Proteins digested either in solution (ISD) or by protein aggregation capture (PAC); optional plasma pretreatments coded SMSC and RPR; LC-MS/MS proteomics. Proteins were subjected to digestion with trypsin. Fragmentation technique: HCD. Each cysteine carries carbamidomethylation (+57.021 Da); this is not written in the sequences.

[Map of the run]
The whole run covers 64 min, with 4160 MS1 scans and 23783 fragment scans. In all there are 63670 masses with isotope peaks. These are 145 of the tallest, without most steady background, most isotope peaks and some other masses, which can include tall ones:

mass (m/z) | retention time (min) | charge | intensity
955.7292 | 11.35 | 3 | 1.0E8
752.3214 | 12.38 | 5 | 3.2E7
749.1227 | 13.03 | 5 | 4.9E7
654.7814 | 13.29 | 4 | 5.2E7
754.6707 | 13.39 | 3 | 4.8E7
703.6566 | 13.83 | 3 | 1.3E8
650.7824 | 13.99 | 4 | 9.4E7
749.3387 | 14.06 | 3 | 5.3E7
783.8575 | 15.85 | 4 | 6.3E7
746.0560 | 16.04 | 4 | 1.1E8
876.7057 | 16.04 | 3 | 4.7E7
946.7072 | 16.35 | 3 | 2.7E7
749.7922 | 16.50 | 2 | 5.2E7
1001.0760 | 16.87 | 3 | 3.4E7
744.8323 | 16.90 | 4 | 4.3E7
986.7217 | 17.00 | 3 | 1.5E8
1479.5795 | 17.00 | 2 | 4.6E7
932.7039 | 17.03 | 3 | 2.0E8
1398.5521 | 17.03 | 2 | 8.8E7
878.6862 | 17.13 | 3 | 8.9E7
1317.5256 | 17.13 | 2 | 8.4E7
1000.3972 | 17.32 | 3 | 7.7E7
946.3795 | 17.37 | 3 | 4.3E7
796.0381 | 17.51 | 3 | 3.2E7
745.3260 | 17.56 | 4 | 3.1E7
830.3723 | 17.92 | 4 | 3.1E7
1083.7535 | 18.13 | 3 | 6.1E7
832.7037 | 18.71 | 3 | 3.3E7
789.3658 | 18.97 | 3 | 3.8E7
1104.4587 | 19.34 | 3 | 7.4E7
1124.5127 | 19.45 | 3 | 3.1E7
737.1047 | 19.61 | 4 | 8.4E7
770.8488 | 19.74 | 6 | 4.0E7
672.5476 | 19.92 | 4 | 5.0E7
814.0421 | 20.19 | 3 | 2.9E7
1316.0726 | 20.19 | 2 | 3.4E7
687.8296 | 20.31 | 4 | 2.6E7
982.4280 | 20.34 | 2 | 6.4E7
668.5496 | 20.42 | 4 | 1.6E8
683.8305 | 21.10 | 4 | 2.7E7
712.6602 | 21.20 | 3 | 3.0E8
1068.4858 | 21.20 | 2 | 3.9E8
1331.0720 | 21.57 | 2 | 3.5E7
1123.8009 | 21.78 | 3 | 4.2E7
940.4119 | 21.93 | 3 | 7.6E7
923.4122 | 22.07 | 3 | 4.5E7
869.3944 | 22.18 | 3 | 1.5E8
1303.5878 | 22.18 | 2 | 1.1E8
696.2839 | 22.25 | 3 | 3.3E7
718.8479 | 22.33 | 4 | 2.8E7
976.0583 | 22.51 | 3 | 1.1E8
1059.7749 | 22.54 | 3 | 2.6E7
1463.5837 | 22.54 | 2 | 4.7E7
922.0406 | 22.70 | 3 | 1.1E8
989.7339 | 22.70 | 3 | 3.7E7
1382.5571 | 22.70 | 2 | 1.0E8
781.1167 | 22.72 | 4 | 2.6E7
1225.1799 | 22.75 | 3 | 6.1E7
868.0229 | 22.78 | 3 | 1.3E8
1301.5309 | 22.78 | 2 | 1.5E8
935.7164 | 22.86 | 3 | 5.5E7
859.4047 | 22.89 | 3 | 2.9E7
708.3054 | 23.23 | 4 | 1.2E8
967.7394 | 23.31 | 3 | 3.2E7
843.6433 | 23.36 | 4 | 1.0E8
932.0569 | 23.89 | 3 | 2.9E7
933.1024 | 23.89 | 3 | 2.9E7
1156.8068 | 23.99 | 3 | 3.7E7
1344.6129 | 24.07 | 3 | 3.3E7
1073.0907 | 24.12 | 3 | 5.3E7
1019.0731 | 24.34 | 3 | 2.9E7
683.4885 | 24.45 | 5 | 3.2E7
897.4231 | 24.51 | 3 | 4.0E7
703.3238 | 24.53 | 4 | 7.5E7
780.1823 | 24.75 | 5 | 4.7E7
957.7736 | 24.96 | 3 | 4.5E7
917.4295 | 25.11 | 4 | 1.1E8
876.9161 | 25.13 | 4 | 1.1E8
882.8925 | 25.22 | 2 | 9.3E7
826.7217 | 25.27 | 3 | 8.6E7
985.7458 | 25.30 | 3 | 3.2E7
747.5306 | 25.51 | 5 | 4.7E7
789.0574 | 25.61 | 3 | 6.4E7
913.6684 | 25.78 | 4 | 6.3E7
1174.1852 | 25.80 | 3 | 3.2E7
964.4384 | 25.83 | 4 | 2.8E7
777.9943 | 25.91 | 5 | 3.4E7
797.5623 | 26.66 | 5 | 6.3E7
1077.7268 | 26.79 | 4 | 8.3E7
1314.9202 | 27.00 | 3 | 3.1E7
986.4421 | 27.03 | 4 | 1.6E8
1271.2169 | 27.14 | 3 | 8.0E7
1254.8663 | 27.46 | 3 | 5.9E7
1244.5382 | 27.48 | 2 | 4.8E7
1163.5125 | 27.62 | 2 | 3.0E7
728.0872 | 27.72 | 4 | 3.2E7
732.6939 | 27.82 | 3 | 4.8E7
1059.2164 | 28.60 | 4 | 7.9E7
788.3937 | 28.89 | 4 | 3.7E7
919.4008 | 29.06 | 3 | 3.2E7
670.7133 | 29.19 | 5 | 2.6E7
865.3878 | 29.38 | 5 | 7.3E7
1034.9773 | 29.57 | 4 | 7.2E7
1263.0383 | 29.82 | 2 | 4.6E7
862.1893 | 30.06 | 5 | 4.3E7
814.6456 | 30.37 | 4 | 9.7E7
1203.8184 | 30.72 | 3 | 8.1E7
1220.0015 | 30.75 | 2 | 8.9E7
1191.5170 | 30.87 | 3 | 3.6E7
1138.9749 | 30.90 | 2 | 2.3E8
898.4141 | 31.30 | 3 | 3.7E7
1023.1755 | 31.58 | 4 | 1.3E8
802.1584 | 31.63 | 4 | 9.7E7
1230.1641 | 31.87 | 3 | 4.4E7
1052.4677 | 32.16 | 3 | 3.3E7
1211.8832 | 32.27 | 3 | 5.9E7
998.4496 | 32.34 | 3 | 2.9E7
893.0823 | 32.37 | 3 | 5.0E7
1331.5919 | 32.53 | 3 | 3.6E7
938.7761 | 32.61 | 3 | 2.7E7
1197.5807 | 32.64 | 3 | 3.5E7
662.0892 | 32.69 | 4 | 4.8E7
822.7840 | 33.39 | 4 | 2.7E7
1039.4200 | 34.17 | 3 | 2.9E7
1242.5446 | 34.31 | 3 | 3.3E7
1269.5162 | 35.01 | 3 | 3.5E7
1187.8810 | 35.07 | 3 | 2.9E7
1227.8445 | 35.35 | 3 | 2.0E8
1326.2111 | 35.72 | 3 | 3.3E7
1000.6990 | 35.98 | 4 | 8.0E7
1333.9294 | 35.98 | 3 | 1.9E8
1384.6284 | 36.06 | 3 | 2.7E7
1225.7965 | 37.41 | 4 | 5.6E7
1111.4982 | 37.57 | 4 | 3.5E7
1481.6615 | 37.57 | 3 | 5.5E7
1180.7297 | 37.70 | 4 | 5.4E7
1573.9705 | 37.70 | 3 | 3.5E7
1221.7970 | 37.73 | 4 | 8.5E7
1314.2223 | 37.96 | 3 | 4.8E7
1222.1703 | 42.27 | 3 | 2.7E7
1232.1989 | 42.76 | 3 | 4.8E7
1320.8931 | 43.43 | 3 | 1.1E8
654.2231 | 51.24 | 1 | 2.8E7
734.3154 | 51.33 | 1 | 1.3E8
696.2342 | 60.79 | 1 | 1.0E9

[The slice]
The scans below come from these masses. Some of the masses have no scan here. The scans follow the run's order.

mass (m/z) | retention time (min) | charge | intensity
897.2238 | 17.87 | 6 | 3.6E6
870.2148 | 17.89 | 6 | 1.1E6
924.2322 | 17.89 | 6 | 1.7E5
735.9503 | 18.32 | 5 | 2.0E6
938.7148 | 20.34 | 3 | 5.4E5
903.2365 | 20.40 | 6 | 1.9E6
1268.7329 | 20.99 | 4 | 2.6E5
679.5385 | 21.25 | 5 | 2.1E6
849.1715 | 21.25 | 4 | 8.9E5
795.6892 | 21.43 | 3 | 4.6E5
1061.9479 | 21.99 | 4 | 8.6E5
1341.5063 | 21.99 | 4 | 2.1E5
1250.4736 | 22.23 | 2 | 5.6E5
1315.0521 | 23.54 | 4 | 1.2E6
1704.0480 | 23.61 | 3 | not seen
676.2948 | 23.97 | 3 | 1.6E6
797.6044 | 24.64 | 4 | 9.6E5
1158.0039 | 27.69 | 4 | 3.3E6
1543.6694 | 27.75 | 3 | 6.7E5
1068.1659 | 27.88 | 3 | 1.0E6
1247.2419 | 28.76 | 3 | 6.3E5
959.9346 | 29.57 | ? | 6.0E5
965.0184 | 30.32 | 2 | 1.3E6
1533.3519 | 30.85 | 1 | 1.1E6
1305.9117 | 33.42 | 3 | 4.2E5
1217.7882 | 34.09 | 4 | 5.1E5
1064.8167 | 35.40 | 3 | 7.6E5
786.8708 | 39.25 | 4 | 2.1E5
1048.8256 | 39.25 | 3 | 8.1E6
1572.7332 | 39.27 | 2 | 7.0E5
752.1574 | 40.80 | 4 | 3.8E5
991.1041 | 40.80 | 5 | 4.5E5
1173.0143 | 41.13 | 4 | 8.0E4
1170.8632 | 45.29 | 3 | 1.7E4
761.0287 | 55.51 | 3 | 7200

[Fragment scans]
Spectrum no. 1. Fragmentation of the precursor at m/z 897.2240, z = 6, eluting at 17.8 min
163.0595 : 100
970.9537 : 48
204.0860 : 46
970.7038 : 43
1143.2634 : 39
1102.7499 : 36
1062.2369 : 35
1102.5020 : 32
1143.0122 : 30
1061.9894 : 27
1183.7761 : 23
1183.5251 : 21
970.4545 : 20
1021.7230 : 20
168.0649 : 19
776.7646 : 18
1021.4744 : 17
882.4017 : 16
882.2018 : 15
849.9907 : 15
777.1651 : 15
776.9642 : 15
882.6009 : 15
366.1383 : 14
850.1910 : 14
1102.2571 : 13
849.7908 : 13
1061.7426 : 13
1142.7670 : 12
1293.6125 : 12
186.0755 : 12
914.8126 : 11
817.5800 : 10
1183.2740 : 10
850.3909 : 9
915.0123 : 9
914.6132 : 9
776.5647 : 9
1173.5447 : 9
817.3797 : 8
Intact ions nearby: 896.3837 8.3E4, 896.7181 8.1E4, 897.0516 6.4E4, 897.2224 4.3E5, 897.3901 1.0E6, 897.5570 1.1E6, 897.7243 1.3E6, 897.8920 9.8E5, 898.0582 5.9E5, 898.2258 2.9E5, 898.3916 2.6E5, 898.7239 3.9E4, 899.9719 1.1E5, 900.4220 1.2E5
Peak labels: none
Peptide call: unidentified

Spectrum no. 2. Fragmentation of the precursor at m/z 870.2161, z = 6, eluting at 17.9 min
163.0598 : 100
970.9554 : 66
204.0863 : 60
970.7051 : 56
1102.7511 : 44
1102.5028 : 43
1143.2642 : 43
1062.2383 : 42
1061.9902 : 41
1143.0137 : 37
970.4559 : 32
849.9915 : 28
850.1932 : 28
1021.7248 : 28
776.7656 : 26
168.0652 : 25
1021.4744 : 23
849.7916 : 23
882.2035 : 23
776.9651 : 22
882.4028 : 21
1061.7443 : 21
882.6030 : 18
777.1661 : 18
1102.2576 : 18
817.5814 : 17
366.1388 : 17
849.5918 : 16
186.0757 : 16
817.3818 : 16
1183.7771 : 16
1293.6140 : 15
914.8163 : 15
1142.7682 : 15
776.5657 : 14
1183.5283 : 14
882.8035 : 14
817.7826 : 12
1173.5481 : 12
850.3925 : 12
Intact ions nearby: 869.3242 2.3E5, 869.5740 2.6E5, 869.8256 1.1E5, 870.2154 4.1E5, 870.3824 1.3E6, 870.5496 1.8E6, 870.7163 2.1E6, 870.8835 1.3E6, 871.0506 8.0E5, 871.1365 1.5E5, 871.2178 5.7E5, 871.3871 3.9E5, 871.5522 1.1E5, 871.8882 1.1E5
Peak labels: none
Peptide call: unidentified

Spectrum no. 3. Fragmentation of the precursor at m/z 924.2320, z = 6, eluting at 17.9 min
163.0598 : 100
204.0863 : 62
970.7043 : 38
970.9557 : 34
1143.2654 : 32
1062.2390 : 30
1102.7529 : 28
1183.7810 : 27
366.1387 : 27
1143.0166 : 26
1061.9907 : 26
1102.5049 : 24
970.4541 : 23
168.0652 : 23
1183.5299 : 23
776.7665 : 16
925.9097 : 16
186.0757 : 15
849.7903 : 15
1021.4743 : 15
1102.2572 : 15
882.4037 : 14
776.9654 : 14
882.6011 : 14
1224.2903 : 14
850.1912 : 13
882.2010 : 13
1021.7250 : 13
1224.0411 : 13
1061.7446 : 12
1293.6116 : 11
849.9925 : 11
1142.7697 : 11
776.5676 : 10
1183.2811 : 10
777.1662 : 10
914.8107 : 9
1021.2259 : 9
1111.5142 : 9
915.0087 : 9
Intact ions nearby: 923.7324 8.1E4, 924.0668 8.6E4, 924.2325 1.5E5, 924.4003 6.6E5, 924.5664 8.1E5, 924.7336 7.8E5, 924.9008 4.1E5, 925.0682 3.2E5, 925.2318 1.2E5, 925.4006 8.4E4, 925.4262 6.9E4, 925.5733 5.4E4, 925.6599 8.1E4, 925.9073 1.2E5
Peak labels: none
Peptide call: no confident match

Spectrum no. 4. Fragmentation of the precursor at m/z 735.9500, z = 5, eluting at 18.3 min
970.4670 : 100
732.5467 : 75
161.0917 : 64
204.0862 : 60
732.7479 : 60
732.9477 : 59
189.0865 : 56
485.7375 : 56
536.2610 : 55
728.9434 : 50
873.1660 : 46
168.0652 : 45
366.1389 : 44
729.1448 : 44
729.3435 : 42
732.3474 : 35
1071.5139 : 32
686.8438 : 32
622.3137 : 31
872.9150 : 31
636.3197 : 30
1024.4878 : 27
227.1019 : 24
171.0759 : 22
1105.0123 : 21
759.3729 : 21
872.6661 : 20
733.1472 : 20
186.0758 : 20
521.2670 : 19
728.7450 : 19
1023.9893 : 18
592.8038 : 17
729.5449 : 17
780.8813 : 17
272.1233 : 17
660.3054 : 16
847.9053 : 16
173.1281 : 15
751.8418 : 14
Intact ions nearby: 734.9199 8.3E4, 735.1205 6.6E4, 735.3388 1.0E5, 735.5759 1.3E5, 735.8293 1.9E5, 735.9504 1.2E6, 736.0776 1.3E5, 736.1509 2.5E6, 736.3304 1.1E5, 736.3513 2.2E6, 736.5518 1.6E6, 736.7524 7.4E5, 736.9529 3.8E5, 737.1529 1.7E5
Peak labels: y5 521.2670, y6 622.3137, y7 759.3729, y9 970.4670, y9²⁺ 485.7375, y10 1071.5139, y10²⁺ 536.2610, y11²⁺ 592.8038, y12²⁺ 636.3197, y13²⁺ 686.8438, y15²⁺ 780.8813, b2 189.0865, b2-H2O 171.0759, b3-H2O 272.1233, a2 161.0917, prec-H2O⁵⁺ 732.3474, prec-NH3⁵⁺ 732.5467, int(PE) 227.1019, prec-NH3⁵⁺ isotope 732.7479, prec-NH3⁵⁺ 2nd isotope 732.9477, prec-NH3⁵⁺ 3rd isotope 733.1472
Peptide call: TSTSLHSHTSSTHHPEVTSTSTTSITPNHTSTGTR
Confidence: 90%

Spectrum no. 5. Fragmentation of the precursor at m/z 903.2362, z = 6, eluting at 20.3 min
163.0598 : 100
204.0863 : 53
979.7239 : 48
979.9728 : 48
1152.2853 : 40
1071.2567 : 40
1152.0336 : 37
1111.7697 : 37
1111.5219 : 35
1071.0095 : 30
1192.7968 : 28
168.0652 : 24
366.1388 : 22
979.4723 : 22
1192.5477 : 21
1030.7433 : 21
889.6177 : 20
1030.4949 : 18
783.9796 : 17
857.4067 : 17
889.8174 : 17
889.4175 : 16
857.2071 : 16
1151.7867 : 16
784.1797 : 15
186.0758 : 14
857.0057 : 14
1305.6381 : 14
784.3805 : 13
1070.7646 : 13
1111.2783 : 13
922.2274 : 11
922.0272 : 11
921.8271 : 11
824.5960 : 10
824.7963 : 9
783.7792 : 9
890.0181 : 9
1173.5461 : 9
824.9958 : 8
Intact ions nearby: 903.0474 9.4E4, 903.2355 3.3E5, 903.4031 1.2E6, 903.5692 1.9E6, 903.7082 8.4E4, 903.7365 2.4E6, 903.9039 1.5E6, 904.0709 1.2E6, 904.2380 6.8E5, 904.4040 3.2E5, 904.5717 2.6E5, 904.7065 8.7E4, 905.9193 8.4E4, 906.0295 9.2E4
Peak labels: none
Peptide call: no reliable match

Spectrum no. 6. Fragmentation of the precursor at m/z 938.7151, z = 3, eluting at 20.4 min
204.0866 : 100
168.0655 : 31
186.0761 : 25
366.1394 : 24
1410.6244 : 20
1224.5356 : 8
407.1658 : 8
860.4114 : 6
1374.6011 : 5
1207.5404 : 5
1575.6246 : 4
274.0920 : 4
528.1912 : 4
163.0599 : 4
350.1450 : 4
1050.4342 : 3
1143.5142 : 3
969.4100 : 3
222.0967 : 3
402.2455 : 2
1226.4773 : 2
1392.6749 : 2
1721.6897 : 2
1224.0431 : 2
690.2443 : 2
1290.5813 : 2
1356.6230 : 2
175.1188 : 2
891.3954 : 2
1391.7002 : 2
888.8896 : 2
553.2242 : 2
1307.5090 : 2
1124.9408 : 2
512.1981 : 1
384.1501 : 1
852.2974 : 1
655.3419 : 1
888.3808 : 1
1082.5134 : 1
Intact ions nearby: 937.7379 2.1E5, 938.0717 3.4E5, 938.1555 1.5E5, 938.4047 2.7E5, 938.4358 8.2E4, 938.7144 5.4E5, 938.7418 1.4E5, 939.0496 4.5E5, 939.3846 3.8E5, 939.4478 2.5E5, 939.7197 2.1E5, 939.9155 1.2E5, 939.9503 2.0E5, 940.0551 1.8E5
Peak labels: y1 175.1188, y3 402.2455, HexNAc-2H2O oxonium 168.0655, HexNAc-H2O oxonium 186.0761, HexNAc oxonium 204.0866, HexHexNAc oxonium 366.1394, HexHexNAcFuc oxonium 512.1981, Hex2HexNAc oxonium 528.1912, Y3²⁺ 888.3808, Y4²⁺ 969.4100, Y5²⁺ 1050.4342, Y0 1207.5404, Y1 1410.6244, Y3²⁺ isotope 888.8896
Peptide call: N(HexNAc4Hex4Fuc1)NSNNFDLNR
Confidence: 90%

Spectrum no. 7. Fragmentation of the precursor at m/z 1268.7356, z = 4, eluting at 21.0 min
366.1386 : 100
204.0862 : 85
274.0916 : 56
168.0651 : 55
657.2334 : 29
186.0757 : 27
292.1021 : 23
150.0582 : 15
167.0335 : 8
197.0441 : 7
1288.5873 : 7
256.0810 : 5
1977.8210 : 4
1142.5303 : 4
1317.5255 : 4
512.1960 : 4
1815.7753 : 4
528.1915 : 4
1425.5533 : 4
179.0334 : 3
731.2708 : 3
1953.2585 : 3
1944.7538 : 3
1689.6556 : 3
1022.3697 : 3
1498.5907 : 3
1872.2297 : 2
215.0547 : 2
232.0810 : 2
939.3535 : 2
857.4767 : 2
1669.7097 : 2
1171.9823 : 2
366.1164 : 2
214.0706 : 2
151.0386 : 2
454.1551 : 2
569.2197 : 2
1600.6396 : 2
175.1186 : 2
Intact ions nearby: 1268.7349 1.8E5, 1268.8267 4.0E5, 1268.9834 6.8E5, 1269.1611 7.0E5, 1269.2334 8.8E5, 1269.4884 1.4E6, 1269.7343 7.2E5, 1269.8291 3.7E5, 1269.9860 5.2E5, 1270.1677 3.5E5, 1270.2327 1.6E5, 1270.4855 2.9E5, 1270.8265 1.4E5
Peak labels: none
Peptide call: unassigned

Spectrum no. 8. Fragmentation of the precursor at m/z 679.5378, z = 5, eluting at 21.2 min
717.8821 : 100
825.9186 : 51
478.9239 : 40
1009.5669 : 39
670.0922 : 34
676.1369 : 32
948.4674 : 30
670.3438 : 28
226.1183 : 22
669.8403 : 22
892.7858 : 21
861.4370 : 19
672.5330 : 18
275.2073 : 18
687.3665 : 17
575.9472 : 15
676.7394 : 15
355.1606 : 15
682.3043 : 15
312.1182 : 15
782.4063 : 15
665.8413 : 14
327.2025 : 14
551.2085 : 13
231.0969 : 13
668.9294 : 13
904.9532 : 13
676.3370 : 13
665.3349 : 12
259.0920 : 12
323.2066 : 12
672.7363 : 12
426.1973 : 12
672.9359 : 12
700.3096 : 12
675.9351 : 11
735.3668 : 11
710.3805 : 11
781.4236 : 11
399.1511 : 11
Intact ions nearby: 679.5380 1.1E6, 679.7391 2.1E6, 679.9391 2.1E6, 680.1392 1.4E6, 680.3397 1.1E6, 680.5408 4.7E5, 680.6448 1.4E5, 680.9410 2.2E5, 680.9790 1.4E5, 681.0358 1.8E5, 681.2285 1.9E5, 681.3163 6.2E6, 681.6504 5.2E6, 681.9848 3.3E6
Peak labels: y2 275.2073, y6 687.3665, y9 1009.5669, y13²⁺ 717.8821, y13³⁺ 478.9239, y14²⁺ 782.4063, y15²⁺ 825.9186, y16²⁺ 861.4370, y17²⁺ 904.9532, y18²⁺ 948.4674, y26³⁺ 892.7858, b2 259.0920, y6-NH3 670.3438, b3-H2O 312.1182, b4-H2O 399.1511, b7-H2O 700.3096, a2 231.0969, prec-H2O⁵⁺ 675.9351, prec-NH3⁵⁺ 676.1369, int(PQ) 226.1183, int(PPK) 323.2066, int(PTK) 327.2025, int(EPQ) 355.1606, int(PQEA) 426.1973, prec-NH3⁵⁺ isotope 676.3370
Peptide call: EEASTSLPTKPTQGASSASEPQEAPPKPAEDKK
Confidence: 90%

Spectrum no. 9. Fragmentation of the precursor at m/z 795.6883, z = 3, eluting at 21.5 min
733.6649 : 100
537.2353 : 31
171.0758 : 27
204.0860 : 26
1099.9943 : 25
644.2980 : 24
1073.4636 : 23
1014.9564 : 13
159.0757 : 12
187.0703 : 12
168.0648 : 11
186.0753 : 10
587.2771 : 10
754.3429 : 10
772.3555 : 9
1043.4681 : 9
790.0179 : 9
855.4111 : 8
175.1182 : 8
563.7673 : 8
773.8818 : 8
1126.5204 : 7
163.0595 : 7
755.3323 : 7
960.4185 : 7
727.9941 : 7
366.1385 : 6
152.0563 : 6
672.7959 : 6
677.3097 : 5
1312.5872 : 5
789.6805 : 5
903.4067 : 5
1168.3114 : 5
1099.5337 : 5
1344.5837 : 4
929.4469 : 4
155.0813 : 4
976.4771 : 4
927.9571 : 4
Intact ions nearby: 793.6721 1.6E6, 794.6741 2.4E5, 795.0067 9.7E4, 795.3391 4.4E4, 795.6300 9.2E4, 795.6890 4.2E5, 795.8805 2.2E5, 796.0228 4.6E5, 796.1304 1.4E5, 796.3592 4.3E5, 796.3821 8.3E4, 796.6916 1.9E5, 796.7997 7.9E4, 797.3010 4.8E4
Peak labels: y1 175.1182, y5 587.2771, y6 644.2980, y7 772.3555, y9 960.4185, y10 1073.4636, y10²⁺ 537.2353, y13 1344.5837, y13²⁺ 672.7959, y20²⁺ 1014.9564, y21²⁺ 1043.4681, y22²⁺ 1099.9943, y22³⁺ 733.6649, b2 187.0703, b14 1312.5872, y7-H2O 754.3429, y7-NH3 755.3323, a2 159.0757, prec-H2O³⁺ 789.6805, prec-NH3³⁺ 790.0179, int(GP) 155.0813, int(P(ox)G) 171.0758
Peptide call: GEP(ox)GPGGRP(ox)GFP(ox)GTP(ox)GMQGP(ox)P(ox)GER
Confidence: 20%
Close rivals: GEP(ox)GP(ox)GGRPGFP(ox)GTP(ox)GMQGP(ox)P(ox)GER (prob. 20%)
The doubt is over which residue is modified.

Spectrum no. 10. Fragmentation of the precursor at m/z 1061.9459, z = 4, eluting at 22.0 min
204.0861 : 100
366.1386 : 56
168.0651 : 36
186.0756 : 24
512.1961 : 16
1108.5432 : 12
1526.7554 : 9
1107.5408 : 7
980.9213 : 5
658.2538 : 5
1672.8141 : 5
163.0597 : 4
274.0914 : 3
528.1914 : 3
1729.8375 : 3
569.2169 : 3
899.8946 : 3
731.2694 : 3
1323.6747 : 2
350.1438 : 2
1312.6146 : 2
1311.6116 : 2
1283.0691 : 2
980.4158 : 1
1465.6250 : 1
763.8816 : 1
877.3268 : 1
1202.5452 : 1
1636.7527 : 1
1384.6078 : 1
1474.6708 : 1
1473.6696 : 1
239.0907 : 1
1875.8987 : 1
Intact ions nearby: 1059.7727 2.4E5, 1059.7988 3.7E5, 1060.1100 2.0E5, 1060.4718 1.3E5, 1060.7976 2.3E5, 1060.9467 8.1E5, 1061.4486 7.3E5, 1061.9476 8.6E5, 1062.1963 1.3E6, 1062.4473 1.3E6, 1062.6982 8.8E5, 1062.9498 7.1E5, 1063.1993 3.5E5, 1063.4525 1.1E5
Peak labels: none
Peptide call: none found

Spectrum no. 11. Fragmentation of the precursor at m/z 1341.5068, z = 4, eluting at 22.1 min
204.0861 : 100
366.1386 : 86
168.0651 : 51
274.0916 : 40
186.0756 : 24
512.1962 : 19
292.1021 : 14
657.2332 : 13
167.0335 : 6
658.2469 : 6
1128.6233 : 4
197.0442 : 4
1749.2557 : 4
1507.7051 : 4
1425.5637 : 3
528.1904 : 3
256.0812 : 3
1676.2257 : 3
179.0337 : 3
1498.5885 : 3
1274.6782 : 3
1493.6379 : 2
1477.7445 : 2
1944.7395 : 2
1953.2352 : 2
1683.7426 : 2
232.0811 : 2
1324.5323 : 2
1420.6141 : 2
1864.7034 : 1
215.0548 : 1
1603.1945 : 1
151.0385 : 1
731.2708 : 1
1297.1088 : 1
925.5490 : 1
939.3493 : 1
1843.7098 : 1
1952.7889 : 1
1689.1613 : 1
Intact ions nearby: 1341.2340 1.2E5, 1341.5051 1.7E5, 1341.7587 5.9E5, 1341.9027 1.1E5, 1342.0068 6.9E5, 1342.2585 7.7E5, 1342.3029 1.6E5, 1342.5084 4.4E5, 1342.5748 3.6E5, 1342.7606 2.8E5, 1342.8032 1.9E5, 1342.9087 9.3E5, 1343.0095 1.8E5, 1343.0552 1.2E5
Peak labels: none
Peptide call: unknown

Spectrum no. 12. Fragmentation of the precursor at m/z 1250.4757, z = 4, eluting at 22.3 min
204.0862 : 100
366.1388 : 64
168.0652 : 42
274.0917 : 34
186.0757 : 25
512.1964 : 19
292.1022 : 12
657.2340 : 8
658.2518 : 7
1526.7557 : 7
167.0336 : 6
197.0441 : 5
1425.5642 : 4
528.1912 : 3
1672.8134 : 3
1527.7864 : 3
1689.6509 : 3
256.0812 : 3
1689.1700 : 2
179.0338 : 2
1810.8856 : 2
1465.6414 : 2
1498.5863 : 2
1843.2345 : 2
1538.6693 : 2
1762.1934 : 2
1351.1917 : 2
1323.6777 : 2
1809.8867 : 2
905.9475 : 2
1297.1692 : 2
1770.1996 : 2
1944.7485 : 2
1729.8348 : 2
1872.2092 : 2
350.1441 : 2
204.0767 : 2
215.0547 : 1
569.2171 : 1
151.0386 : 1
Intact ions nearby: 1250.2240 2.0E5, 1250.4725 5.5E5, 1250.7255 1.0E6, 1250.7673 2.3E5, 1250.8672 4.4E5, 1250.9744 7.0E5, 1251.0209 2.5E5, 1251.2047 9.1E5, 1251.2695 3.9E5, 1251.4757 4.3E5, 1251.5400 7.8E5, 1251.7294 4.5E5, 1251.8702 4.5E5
Peak labels: none
Peptide call: no peptide assigned

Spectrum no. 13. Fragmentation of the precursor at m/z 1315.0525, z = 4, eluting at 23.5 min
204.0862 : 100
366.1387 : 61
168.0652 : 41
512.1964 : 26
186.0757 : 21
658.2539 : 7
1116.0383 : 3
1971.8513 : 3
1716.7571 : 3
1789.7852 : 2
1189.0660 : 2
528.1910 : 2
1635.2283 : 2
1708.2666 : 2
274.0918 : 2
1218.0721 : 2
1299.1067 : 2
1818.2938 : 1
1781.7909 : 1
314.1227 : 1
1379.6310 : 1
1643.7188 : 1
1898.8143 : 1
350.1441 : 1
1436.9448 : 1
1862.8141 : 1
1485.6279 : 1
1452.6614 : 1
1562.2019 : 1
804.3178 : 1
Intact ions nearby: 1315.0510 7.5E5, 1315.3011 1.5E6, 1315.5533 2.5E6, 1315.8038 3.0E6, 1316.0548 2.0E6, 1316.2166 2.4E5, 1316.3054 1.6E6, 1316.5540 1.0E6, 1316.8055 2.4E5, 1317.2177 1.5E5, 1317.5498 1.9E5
Peak labels: none
Peptide call: no peptide assigned

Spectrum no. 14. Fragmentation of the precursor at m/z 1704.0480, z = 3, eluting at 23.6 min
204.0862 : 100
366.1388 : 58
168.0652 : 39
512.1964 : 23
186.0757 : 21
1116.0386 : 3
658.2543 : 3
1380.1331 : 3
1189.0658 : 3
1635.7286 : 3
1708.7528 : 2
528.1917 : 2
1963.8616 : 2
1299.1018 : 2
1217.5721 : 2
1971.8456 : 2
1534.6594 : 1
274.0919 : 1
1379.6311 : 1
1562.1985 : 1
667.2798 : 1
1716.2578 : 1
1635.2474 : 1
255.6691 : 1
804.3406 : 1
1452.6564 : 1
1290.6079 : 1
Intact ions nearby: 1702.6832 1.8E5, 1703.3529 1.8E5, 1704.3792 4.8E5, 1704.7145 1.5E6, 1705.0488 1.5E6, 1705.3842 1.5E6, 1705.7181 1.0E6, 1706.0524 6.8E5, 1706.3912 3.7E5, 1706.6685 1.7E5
Peak labels: none
Peptide call: not identified

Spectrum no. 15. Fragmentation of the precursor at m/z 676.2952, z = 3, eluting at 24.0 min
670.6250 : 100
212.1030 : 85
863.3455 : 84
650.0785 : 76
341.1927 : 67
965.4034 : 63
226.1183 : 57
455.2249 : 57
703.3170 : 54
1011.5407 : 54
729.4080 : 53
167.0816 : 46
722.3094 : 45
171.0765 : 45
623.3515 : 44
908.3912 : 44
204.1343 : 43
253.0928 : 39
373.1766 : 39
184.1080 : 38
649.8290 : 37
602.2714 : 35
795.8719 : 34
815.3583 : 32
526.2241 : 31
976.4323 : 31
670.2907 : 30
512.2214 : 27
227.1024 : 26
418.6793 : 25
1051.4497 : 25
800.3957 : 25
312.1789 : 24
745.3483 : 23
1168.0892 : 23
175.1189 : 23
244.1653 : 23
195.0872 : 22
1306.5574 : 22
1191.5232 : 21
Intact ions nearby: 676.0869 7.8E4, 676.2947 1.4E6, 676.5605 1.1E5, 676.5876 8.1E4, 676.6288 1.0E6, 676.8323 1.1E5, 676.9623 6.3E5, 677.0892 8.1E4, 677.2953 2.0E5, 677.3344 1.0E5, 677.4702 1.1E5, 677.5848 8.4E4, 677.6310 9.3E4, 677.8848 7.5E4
Peak labels: y2 204.1343, y3 341.1927, y5 602.2714, y6 703.3170, y7 863.3455, y8 976.4323, y11 1191.5232, y12 1306.5574, y13²⁺ 722.3094, y15²⁺ 815.3583, y17²⁺ 908.3912, y18²⁺ 965.4034, b2 212.1030, b8²⁺ 418.6793, b11 1051.4497, b11²⁺ 526.2241, a2 184.1080, prec-H2O³⁺ 670.2907, prec-NH3³⁺ 670.6250, int(HG) 195.0872, int(HD) 253.0928
Peptide call: PNGESVHDSGAICTCTHGK
Confidence: 99%

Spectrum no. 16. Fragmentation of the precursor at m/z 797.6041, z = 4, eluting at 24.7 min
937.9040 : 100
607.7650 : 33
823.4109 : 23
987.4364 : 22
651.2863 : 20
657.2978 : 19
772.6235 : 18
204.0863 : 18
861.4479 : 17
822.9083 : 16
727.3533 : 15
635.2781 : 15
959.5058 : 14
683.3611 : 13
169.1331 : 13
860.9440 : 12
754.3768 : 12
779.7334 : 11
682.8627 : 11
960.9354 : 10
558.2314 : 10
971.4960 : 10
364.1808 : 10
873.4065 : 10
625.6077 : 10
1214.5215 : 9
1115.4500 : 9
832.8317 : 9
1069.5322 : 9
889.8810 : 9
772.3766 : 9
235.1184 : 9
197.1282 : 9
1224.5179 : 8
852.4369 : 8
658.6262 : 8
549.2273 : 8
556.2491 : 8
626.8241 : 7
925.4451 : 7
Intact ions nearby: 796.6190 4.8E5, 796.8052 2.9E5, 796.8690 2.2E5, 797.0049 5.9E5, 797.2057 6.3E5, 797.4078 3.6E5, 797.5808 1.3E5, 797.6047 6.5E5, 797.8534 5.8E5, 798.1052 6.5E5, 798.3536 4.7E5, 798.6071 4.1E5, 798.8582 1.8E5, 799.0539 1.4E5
Peak labels: y6 651.2863, y16²⁺ 937.9040, y16³⁺ 625.6077, y17²⁺ 987.4364, y17³⁺ 658.6262, b2 235.1184, b5 556.2491, b10 1115.4500, b10²⁺ 558.2314, b11 1214.5215, b11²⁺ 607.7650, b12²⁺ 657.2978, b10-H2O²⁺ 549.2273, int(VP-CO) 169.1331, int(VP) 197.1282
Peptide call: HPYTGPSCSQVVPVCRPNPCQN(deam)GATCSR
Confidence: 80%
Close rivals: HPYTGPSCSQVVPVCRPN(deam)PCQNGATCSR (prob. 5%)
The doubt is over which residue is modified.

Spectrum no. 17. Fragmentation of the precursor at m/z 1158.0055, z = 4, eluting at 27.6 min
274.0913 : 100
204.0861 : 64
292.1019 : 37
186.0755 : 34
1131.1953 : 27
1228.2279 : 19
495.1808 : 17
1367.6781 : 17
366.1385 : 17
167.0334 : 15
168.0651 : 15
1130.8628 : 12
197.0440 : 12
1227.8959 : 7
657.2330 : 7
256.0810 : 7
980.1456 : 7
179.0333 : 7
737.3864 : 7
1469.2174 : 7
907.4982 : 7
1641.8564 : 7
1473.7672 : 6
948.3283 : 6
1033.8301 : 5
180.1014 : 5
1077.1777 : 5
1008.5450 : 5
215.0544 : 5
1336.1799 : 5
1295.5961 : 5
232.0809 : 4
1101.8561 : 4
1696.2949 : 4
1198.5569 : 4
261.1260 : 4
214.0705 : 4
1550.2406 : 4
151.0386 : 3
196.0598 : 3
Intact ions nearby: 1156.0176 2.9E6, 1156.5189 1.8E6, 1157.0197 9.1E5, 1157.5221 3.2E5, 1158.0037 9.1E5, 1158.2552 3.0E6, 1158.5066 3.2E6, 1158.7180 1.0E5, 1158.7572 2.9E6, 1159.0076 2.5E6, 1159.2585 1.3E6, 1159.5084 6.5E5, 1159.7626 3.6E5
Peak labels: none
Peptide call: no peptide assigned

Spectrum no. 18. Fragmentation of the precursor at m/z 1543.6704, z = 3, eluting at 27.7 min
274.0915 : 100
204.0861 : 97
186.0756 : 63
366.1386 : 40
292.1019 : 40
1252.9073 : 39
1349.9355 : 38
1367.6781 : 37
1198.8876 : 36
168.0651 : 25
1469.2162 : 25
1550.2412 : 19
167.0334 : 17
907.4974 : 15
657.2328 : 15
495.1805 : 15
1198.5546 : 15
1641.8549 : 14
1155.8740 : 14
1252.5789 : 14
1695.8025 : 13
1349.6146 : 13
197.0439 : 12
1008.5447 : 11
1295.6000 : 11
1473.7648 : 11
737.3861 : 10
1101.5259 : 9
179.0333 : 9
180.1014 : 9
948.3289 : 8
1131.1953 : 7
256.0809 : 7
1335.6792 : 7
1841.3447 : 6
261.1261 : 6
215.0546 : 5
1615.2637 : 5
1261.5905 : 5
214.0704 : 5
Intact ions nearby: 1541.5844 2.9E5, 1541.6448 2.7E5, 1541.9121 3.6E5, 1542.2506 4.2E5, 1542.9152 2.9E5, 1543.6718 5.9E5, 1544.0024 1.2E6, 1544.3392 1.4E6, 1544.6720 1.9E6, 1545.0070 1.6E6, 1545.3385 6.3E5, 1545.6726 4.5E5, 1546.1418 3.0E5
Peak labels: none
Peptide call: unknown

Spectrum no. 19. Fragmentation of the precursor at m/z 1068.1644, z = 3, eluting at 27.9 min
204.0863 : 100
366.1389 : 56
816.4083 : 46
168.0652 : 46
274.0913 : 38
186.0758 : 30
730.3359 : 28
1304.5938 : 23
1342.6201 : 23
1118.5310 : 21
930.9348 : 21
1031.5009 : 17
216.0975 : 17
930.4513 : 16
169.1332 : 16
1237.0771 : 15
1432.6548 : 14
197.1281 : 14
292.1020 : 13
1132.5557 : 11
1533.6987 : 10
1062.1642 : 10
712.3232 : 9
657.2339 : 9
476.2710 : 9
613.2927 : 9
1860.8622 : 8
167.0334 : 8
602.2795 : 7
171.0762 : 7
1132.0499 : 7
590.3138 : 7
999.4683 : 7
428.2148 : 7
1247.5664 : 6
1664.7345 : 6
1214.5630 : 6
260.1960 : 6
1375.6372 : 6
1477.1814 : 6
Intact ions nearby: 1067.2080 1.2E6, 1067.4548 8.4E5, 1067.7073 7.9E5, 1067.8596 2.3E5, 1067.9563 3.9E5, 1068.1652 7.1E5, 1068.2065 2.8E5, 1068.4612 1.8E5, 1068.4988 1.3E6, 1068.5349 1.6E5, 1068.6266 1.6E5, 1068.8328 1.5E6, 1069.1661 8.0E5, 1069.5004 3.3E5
Peak labels: y2 260.1960, y4 476.2710, y5 590.3138, y7 816.4083, y8 930.4513, y9 1031.5009, y10 1118.5310, y11 1247.5664, y12 1304.5938, y13 1375.6372, y14 1432.6548, y15 1533.6987, y16 1664.7345, y18 1860.8622, y18²⁺ 930.9348, y26²⁺ 1237.0771, b2 216.0975, b6 602.2795, b7 730.3359, b10 999.4683, b13 1214.5630, b15 1342.6201, b7-H2O 712.3232, prec-H2O³⁺ 1062.1642, int(PV-CO) 169.1332, int(PV) 197.1281, int(PTTQ) 428.2148
Peptide call: NTSPTTQPTASGAGAPVMTGAGESTNPENSELK
Confidence: 99%

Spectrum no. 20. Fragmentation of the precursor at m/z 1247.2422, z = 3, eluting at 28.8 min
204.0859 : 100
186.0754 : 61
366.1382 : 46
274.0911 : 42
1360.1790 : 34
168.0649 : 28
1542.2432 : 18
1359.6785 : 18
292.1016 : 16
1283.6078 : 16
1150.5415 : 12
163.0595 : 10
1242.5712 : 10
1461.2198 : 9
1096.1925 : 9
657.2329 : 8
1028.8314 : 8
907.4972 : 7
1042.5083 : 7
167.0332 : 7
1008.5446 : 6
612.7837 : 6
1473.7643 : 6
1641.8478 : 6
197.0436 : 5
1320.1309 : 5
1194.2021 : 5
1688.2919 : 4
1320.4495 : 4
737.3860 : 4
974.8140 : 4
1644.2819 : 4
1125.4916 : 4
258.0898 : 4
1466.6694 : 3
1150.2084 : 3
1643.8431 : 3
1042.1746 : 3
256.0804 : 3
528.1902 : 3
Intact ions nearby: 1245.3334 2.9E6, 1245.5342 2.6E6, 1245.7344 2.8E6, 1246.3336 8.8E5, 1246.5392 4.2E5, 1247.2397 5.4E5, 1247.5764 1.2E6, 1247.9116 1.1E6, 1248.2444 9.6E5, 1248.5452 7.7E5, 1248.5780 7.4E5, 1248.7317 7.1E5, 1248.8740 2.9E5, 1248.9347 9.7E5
Peak labels: none
Peptide call: none found

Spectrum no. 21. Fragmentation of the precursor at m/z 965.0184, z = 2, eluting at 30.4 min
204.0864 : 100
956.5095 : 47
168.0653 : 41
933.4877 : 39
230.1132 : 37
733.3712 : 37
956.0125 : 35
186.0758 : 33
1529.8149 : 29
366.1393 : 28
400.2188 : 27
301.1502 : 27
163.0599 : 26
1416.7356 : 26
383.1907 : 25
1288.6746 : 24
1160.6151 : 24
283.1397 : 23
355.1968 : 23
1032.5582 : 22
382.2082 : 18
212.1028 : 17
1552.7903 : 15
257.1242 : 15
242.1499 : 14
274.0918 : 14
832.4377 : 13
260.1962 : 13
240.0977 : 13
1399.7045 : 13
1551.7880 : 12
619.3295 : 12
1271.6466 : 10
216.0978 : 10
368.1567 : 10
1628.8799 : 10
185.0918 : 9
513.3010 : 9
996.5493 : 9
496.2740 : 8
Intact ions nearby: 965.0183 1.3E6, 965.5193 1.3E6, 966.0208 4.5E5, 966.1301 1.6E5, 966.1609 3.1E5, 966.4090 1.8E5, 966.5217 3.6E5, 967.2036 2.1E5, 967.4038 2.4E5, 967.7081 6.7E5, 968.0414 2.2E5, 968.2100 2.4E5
Peak labels: y2 260.1962, y5 619.3295, y6 733.3712, y7 832.4377, y8 933.4877, y9 1032.5582, y10 1160.6151, y11 1288.6746, y12 1416.7356, y13 1529.8149, y14 1628.8799, b2 230.1132, b3 301.1502, b4 400.2188, b5 513.3010, b9 996.5493, y11-NH3 1271.6466, y12-NH3 1399.7045, b2-H2O 212.1028, b3-H2O 283.1397, b4-H2O 382.2082, b4-NH3 383.1907, b5-NH3 496.2740, prec-H2O²⁺ 956.0125, prec-NH3²⁺ 956.5095, int(NT) 216.0978, int(LQ) 242.1499, int(QQ) 257.1242
Peptide call: QTAVLQQQVTVNTEELK
Confidence: 99%

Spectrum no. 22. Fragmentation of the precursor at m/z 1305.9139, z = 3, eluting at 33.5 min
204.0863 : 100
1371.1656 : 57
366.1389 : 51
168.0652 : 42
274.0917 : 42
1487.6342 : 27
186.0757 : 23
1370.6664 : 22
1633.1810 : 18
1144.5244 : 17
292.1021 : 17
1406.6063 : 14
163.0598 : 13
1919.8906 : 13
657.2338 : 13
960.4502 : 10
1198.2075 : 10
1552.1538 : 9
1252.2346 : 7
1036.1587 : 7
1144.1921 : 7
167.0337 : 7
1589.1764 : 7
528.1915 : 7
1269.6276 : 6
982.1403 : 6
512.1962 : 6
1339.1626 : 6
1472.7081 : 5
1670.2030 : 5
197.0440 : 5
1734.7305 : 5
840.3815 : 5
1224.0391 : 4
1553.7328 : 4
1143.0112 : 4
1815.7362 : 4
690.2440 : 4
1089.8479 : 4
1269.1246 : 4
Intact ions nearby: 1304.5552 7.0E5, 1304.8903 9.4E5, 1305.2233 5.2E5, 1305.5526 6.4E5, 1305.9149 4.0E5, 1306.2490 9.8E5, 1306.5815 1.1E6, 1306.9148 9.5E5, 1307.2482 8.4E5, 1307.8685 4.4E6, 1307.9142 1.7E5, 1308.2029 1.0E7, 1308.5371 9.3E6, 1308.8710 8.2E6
Peak labels: none
Peptide call: no peptide assigned

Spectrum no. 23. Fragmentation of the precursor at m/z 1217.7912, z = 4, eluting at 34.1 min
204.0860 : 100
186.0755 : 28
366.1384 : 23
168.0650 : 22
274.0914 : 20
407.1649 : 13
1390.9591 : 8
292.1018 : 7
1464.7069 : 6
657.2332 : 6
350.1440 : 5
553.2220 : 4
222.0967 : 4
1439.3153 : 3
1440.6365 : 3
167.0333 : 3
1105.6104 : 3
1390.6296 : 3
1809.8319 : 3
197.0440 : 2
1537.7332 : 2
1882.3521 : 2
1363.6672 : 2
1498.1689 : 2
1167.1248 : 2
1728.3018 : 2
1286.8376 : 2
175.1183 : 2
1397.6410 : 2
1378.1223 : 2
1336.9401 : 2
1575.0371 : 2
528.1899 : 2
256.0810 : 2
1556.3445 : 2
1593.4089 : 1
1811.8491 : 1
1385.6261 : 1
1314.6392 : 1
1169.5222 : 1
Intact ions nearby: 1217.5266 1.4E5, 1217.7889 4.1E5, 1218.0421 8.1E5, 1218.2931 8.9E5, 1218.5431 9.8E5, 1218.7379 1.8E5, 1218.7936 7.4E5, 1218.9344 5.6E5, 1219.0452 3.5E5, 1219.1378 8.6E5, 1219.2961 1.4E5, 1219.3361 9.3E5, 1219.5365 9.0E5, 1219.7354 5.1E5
Peak labels: none
Peptide call: no peptide assigned

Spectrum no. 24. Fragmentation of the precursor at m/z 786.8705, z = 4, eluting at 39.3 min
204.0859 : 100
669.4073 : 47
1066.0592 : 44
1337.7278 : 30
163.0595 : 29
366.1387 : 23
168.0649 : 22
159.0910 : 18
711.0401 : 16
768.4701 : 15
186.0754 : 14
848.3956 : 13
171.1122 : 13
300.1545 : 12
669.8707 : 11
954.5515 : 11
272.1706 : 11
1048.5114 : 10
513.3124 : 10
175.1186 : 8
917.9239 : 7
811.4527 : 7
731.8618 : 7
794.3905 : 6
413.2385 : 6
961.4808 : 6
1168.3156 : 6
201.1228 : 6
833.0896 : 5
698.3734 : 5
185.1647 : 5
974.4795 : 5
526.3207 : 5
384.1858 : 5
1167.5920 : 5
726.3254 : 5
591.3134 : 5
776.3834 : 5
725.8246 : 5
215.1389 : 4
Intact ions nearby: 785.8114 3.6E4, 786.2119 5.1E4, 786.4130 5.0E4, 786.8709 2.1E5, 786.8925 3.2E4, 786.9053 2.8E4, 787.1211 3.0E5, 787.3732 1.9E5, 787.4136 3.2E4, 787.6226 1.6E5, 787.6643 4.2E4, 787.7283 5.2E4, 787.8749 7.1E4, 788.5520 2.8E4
Peak labels: y1 175.1186, y2 272.1706, y4 513.3124, y6 669.4073, y7 768.4701, y8 954.5515, y12 1337.7278, b5 591.3134, HexNAc-2H2O oxonium 168.0649, HexNAc-H2O oxonium 186.0754, HexNAc oxonium 204.0859, HexHexNAc oxonium 366.1387, Y1³⁺ 711.0401, Y1²⁺ 1066.0592, Y2²⁺ 1167.5920, int(SL) 201.1228, int(PTGQ) 384.1858, imm(W) 159.0910
Peptide call: LN(HexNAc2Hex5)YSLPTGQWVGVQLPR
Confidence: 90%

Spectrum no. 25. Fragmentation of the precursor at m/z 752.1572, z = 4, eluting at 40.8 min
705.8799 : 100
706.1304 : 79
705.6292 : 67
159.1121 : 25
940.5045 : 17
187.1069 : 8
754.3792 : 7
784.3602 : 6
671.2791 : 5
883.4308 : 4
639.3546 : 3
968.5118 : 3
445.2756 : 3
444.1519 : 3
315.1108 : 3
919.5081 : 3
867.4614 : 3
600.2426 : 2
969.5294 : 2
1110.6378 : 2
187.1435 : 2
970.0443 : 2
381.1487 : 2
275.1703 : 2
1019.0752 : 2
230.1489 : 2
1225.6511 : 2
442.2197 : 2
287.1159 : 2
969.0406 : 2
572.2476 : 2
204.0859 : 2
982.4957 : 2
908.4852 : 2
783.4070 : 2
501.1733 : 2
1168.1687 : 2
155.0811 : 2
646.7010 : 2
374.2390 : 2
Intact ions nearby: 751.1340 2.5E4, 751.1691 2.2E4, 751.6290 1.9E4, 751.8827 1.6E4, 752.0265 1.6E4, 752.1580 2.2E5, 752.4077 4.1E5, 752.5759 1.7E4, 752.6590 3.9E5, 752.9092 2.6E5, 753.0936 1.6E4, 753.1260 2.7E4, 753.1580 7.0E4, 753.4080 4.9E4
Peak labels: y3 275.1703, y4 374.2390, y5 445.2756, y7 639.3546, y8 754.3792, y9 867.4614, y10 968.5118, y13 1225.6511, y19²⁺ 919.5081, y20²⁺ 969.0406, y23²⁺ 1110.6378, y29³⁺ 940.5045, y29⁴⁺ 705.6292, b2 187.1069, a2 159.1121, int(PGC) 315.1108, int(DGHA) 381.1487, int(PGCE) 444.1519, int(PGCEG) 501.1733, int(PGCEGV) 600.2426, y29⁴⁺ isotope 705.8799, y29⁴⁺ 2nd isotope 706.1304
Peptide call: SVPGCEGVALVVAQTKAISGLTIDGHAVGAK
Confidence: 90%

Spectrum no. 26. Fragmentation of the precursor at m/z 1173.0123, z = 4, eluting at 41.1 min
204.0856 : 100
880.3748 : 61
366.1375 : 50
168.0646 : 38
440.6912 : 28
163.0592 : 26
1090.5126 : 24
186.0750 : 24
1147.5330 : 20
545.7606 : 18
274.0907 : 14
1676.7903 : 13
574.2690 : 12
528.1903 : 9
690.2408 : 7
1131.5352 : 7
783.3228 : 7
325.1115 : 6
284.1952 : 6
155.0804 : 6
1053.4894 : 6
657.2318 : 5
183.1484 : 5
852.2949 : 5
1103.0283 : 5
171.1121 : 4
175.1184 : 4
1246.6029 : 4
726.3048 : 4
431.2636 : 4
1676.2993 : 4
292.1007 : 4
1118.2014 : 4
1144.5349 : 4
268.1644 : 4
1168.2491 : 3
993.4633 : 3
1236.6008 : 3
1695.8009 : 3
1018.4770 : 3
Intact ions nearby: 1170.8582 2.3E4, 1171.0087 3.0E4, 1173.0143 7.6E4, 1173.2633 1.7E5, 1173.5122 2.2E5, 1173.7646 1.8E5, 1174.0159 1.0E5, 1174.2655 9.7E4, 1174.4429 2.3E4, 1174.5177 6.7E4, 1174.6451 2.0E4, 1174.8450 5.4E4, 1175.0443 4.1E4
Peak labels: none
Peptide call: unknown

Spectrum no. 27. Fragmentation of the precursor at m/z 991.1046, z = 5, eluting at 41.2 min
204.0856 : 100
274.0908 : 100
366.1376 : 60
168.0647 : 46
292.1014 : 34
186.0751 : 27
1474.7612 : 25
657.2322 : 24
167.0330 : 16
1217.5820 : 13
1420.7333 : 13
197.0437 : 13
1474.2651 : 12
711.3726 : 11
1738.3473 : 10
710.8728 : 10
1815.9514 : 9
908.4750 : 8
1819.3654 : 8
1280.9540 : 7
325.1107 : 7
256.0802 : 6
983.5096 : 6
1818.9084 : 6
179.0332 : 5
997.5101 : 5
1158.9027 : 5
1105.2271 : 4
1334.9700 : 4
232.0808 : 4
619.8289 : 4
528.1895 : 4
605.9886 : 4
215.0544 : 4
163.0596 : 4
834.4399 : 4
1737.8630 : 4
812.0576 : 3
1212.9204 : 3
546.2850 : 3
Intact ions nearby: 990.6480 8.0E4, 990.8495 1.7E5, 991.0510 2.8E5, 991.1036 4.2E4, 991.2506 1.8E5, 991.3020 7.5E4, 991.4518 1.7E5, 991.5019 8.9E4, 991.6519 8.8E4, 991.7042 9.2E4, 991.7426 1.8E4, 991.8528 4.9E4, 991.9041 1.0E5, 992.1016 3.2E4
Peak labels: none
Peptide call: no reliable match

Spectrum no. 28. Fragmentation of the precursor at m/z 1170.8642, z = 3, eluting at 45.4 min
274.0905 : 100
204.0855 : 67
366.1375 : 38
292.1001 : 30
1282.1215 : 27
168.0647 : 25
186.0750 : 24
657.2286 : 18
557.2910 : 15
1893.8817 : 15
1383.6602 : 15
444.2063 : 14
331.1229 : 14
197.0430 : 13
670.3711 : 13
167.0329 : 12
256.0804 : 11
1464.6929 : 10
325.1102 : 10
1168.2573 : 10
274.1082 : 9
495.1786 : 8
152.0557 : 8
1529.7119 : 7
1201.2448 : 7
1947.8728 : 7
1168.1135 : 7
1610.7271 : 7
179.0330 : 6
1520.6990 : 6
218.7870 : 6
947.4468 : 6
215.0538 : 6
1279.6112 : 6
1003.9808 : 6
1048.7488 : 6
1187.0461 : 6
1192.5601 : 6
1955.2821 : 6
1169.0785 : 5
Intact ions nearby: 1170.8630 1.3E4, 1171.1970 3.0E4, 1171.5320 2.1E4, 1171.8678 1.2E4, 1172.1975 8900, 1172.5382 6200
Peak labels: none
Peptide call: no confident match

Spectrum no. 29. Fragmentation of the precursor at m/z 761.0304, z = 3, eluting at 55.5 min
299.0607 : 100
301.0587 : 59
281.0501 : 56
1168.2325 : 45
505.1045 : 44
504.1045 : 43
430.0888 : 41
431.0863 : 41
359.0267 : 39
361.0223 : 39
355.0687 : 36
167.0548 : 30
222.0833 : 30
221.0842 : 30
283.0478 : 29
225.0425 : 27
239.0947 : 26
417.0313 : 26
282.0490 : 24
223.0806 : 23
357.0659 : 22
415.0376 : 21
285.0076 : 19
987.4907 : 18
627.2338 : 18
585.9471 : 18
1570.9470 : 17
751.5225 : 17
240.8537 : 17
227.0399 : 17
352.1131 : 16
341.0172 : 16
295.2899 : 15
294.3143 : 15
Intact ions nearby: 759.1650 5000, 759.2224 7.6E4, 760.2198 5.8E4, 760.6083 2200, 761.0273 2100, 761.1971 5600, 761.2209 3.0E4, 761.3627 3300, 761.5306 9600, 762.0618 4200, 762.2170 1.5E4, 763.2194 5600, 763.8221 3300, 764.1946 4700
Peak labels: none
Peptide call: unassigned

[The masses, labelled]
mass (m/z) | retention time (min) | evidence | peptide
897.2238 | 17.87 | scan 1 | unknown
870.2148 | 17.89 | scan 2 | unknown
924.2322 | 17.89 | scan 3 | unknown
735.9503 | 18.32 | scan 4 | TSTSLHSHTSSTHHPEVTSTSTTSITPNHTSTGTR
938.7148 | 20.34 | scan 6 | N(HexNAc4Hex4Fuc1)NSNNFDLNR
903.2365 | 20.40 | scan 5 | unknown
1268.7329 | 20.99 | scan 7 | unknown
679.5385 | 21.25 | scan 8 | EEASTSLPTKPTQGASSASEPQEAPPKPAEDKK
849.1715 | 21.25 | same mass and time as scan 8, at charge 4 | EEASTSLPTKPTQGASSASEPQEAPPKPAEDKK
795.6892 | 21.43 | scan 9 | GEP(ox)GPGGRP(ox)GFP(ox)GTP(ox)GMQGP(ox)P(ox)GER (only a guess)
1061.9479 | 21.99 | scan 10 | unknown
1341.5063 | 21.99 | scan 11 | unknown
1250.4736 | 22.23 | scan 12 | unknown
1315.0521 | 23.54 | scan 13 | unknown
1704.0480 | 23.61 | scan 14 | unknown
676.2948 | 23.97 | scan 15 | PNGESVHDSGAICTCTHGK
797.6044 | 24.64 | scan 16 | HPYTGPSCSQVVPVCRPNPCQN(deam)GATCSR (site uncertain)
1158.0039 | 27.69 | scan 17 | unknown
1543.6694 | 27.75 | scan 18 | unknown
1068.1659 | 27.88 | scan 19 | NTSPTTQPTASGAGAPVMTGAGESTNPENSELK
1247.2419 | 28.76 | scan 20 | unknown
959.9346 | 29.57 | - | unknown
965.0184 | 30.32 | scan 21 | QTAVLQQQVTVNTEELK
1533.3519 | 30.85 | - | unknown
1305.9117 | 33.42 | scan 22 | unknown
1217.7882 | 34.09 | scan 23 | unknown
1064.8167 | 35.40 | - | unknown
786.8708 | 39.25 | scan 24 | LN(HexNAc2Hex5)YSLPTGQWVGVQLPR
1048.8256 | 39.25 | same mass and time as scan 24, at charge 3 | LN(HexNAc2Hex5)YSLPTGQWVGVQLPR
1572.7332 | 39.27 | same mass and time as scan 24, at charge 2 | LN(HexNAc2Hex5)YSLPTGQWVGVQLPR
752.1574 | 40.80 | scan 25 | SVPGCEGVALVVAQTKAISGLTIDGHAVGAK
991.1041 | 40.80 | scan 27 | unknown
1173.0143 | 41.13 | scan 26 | unknown
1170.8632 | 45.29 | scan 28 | unknown
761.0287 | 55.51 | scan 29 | unknown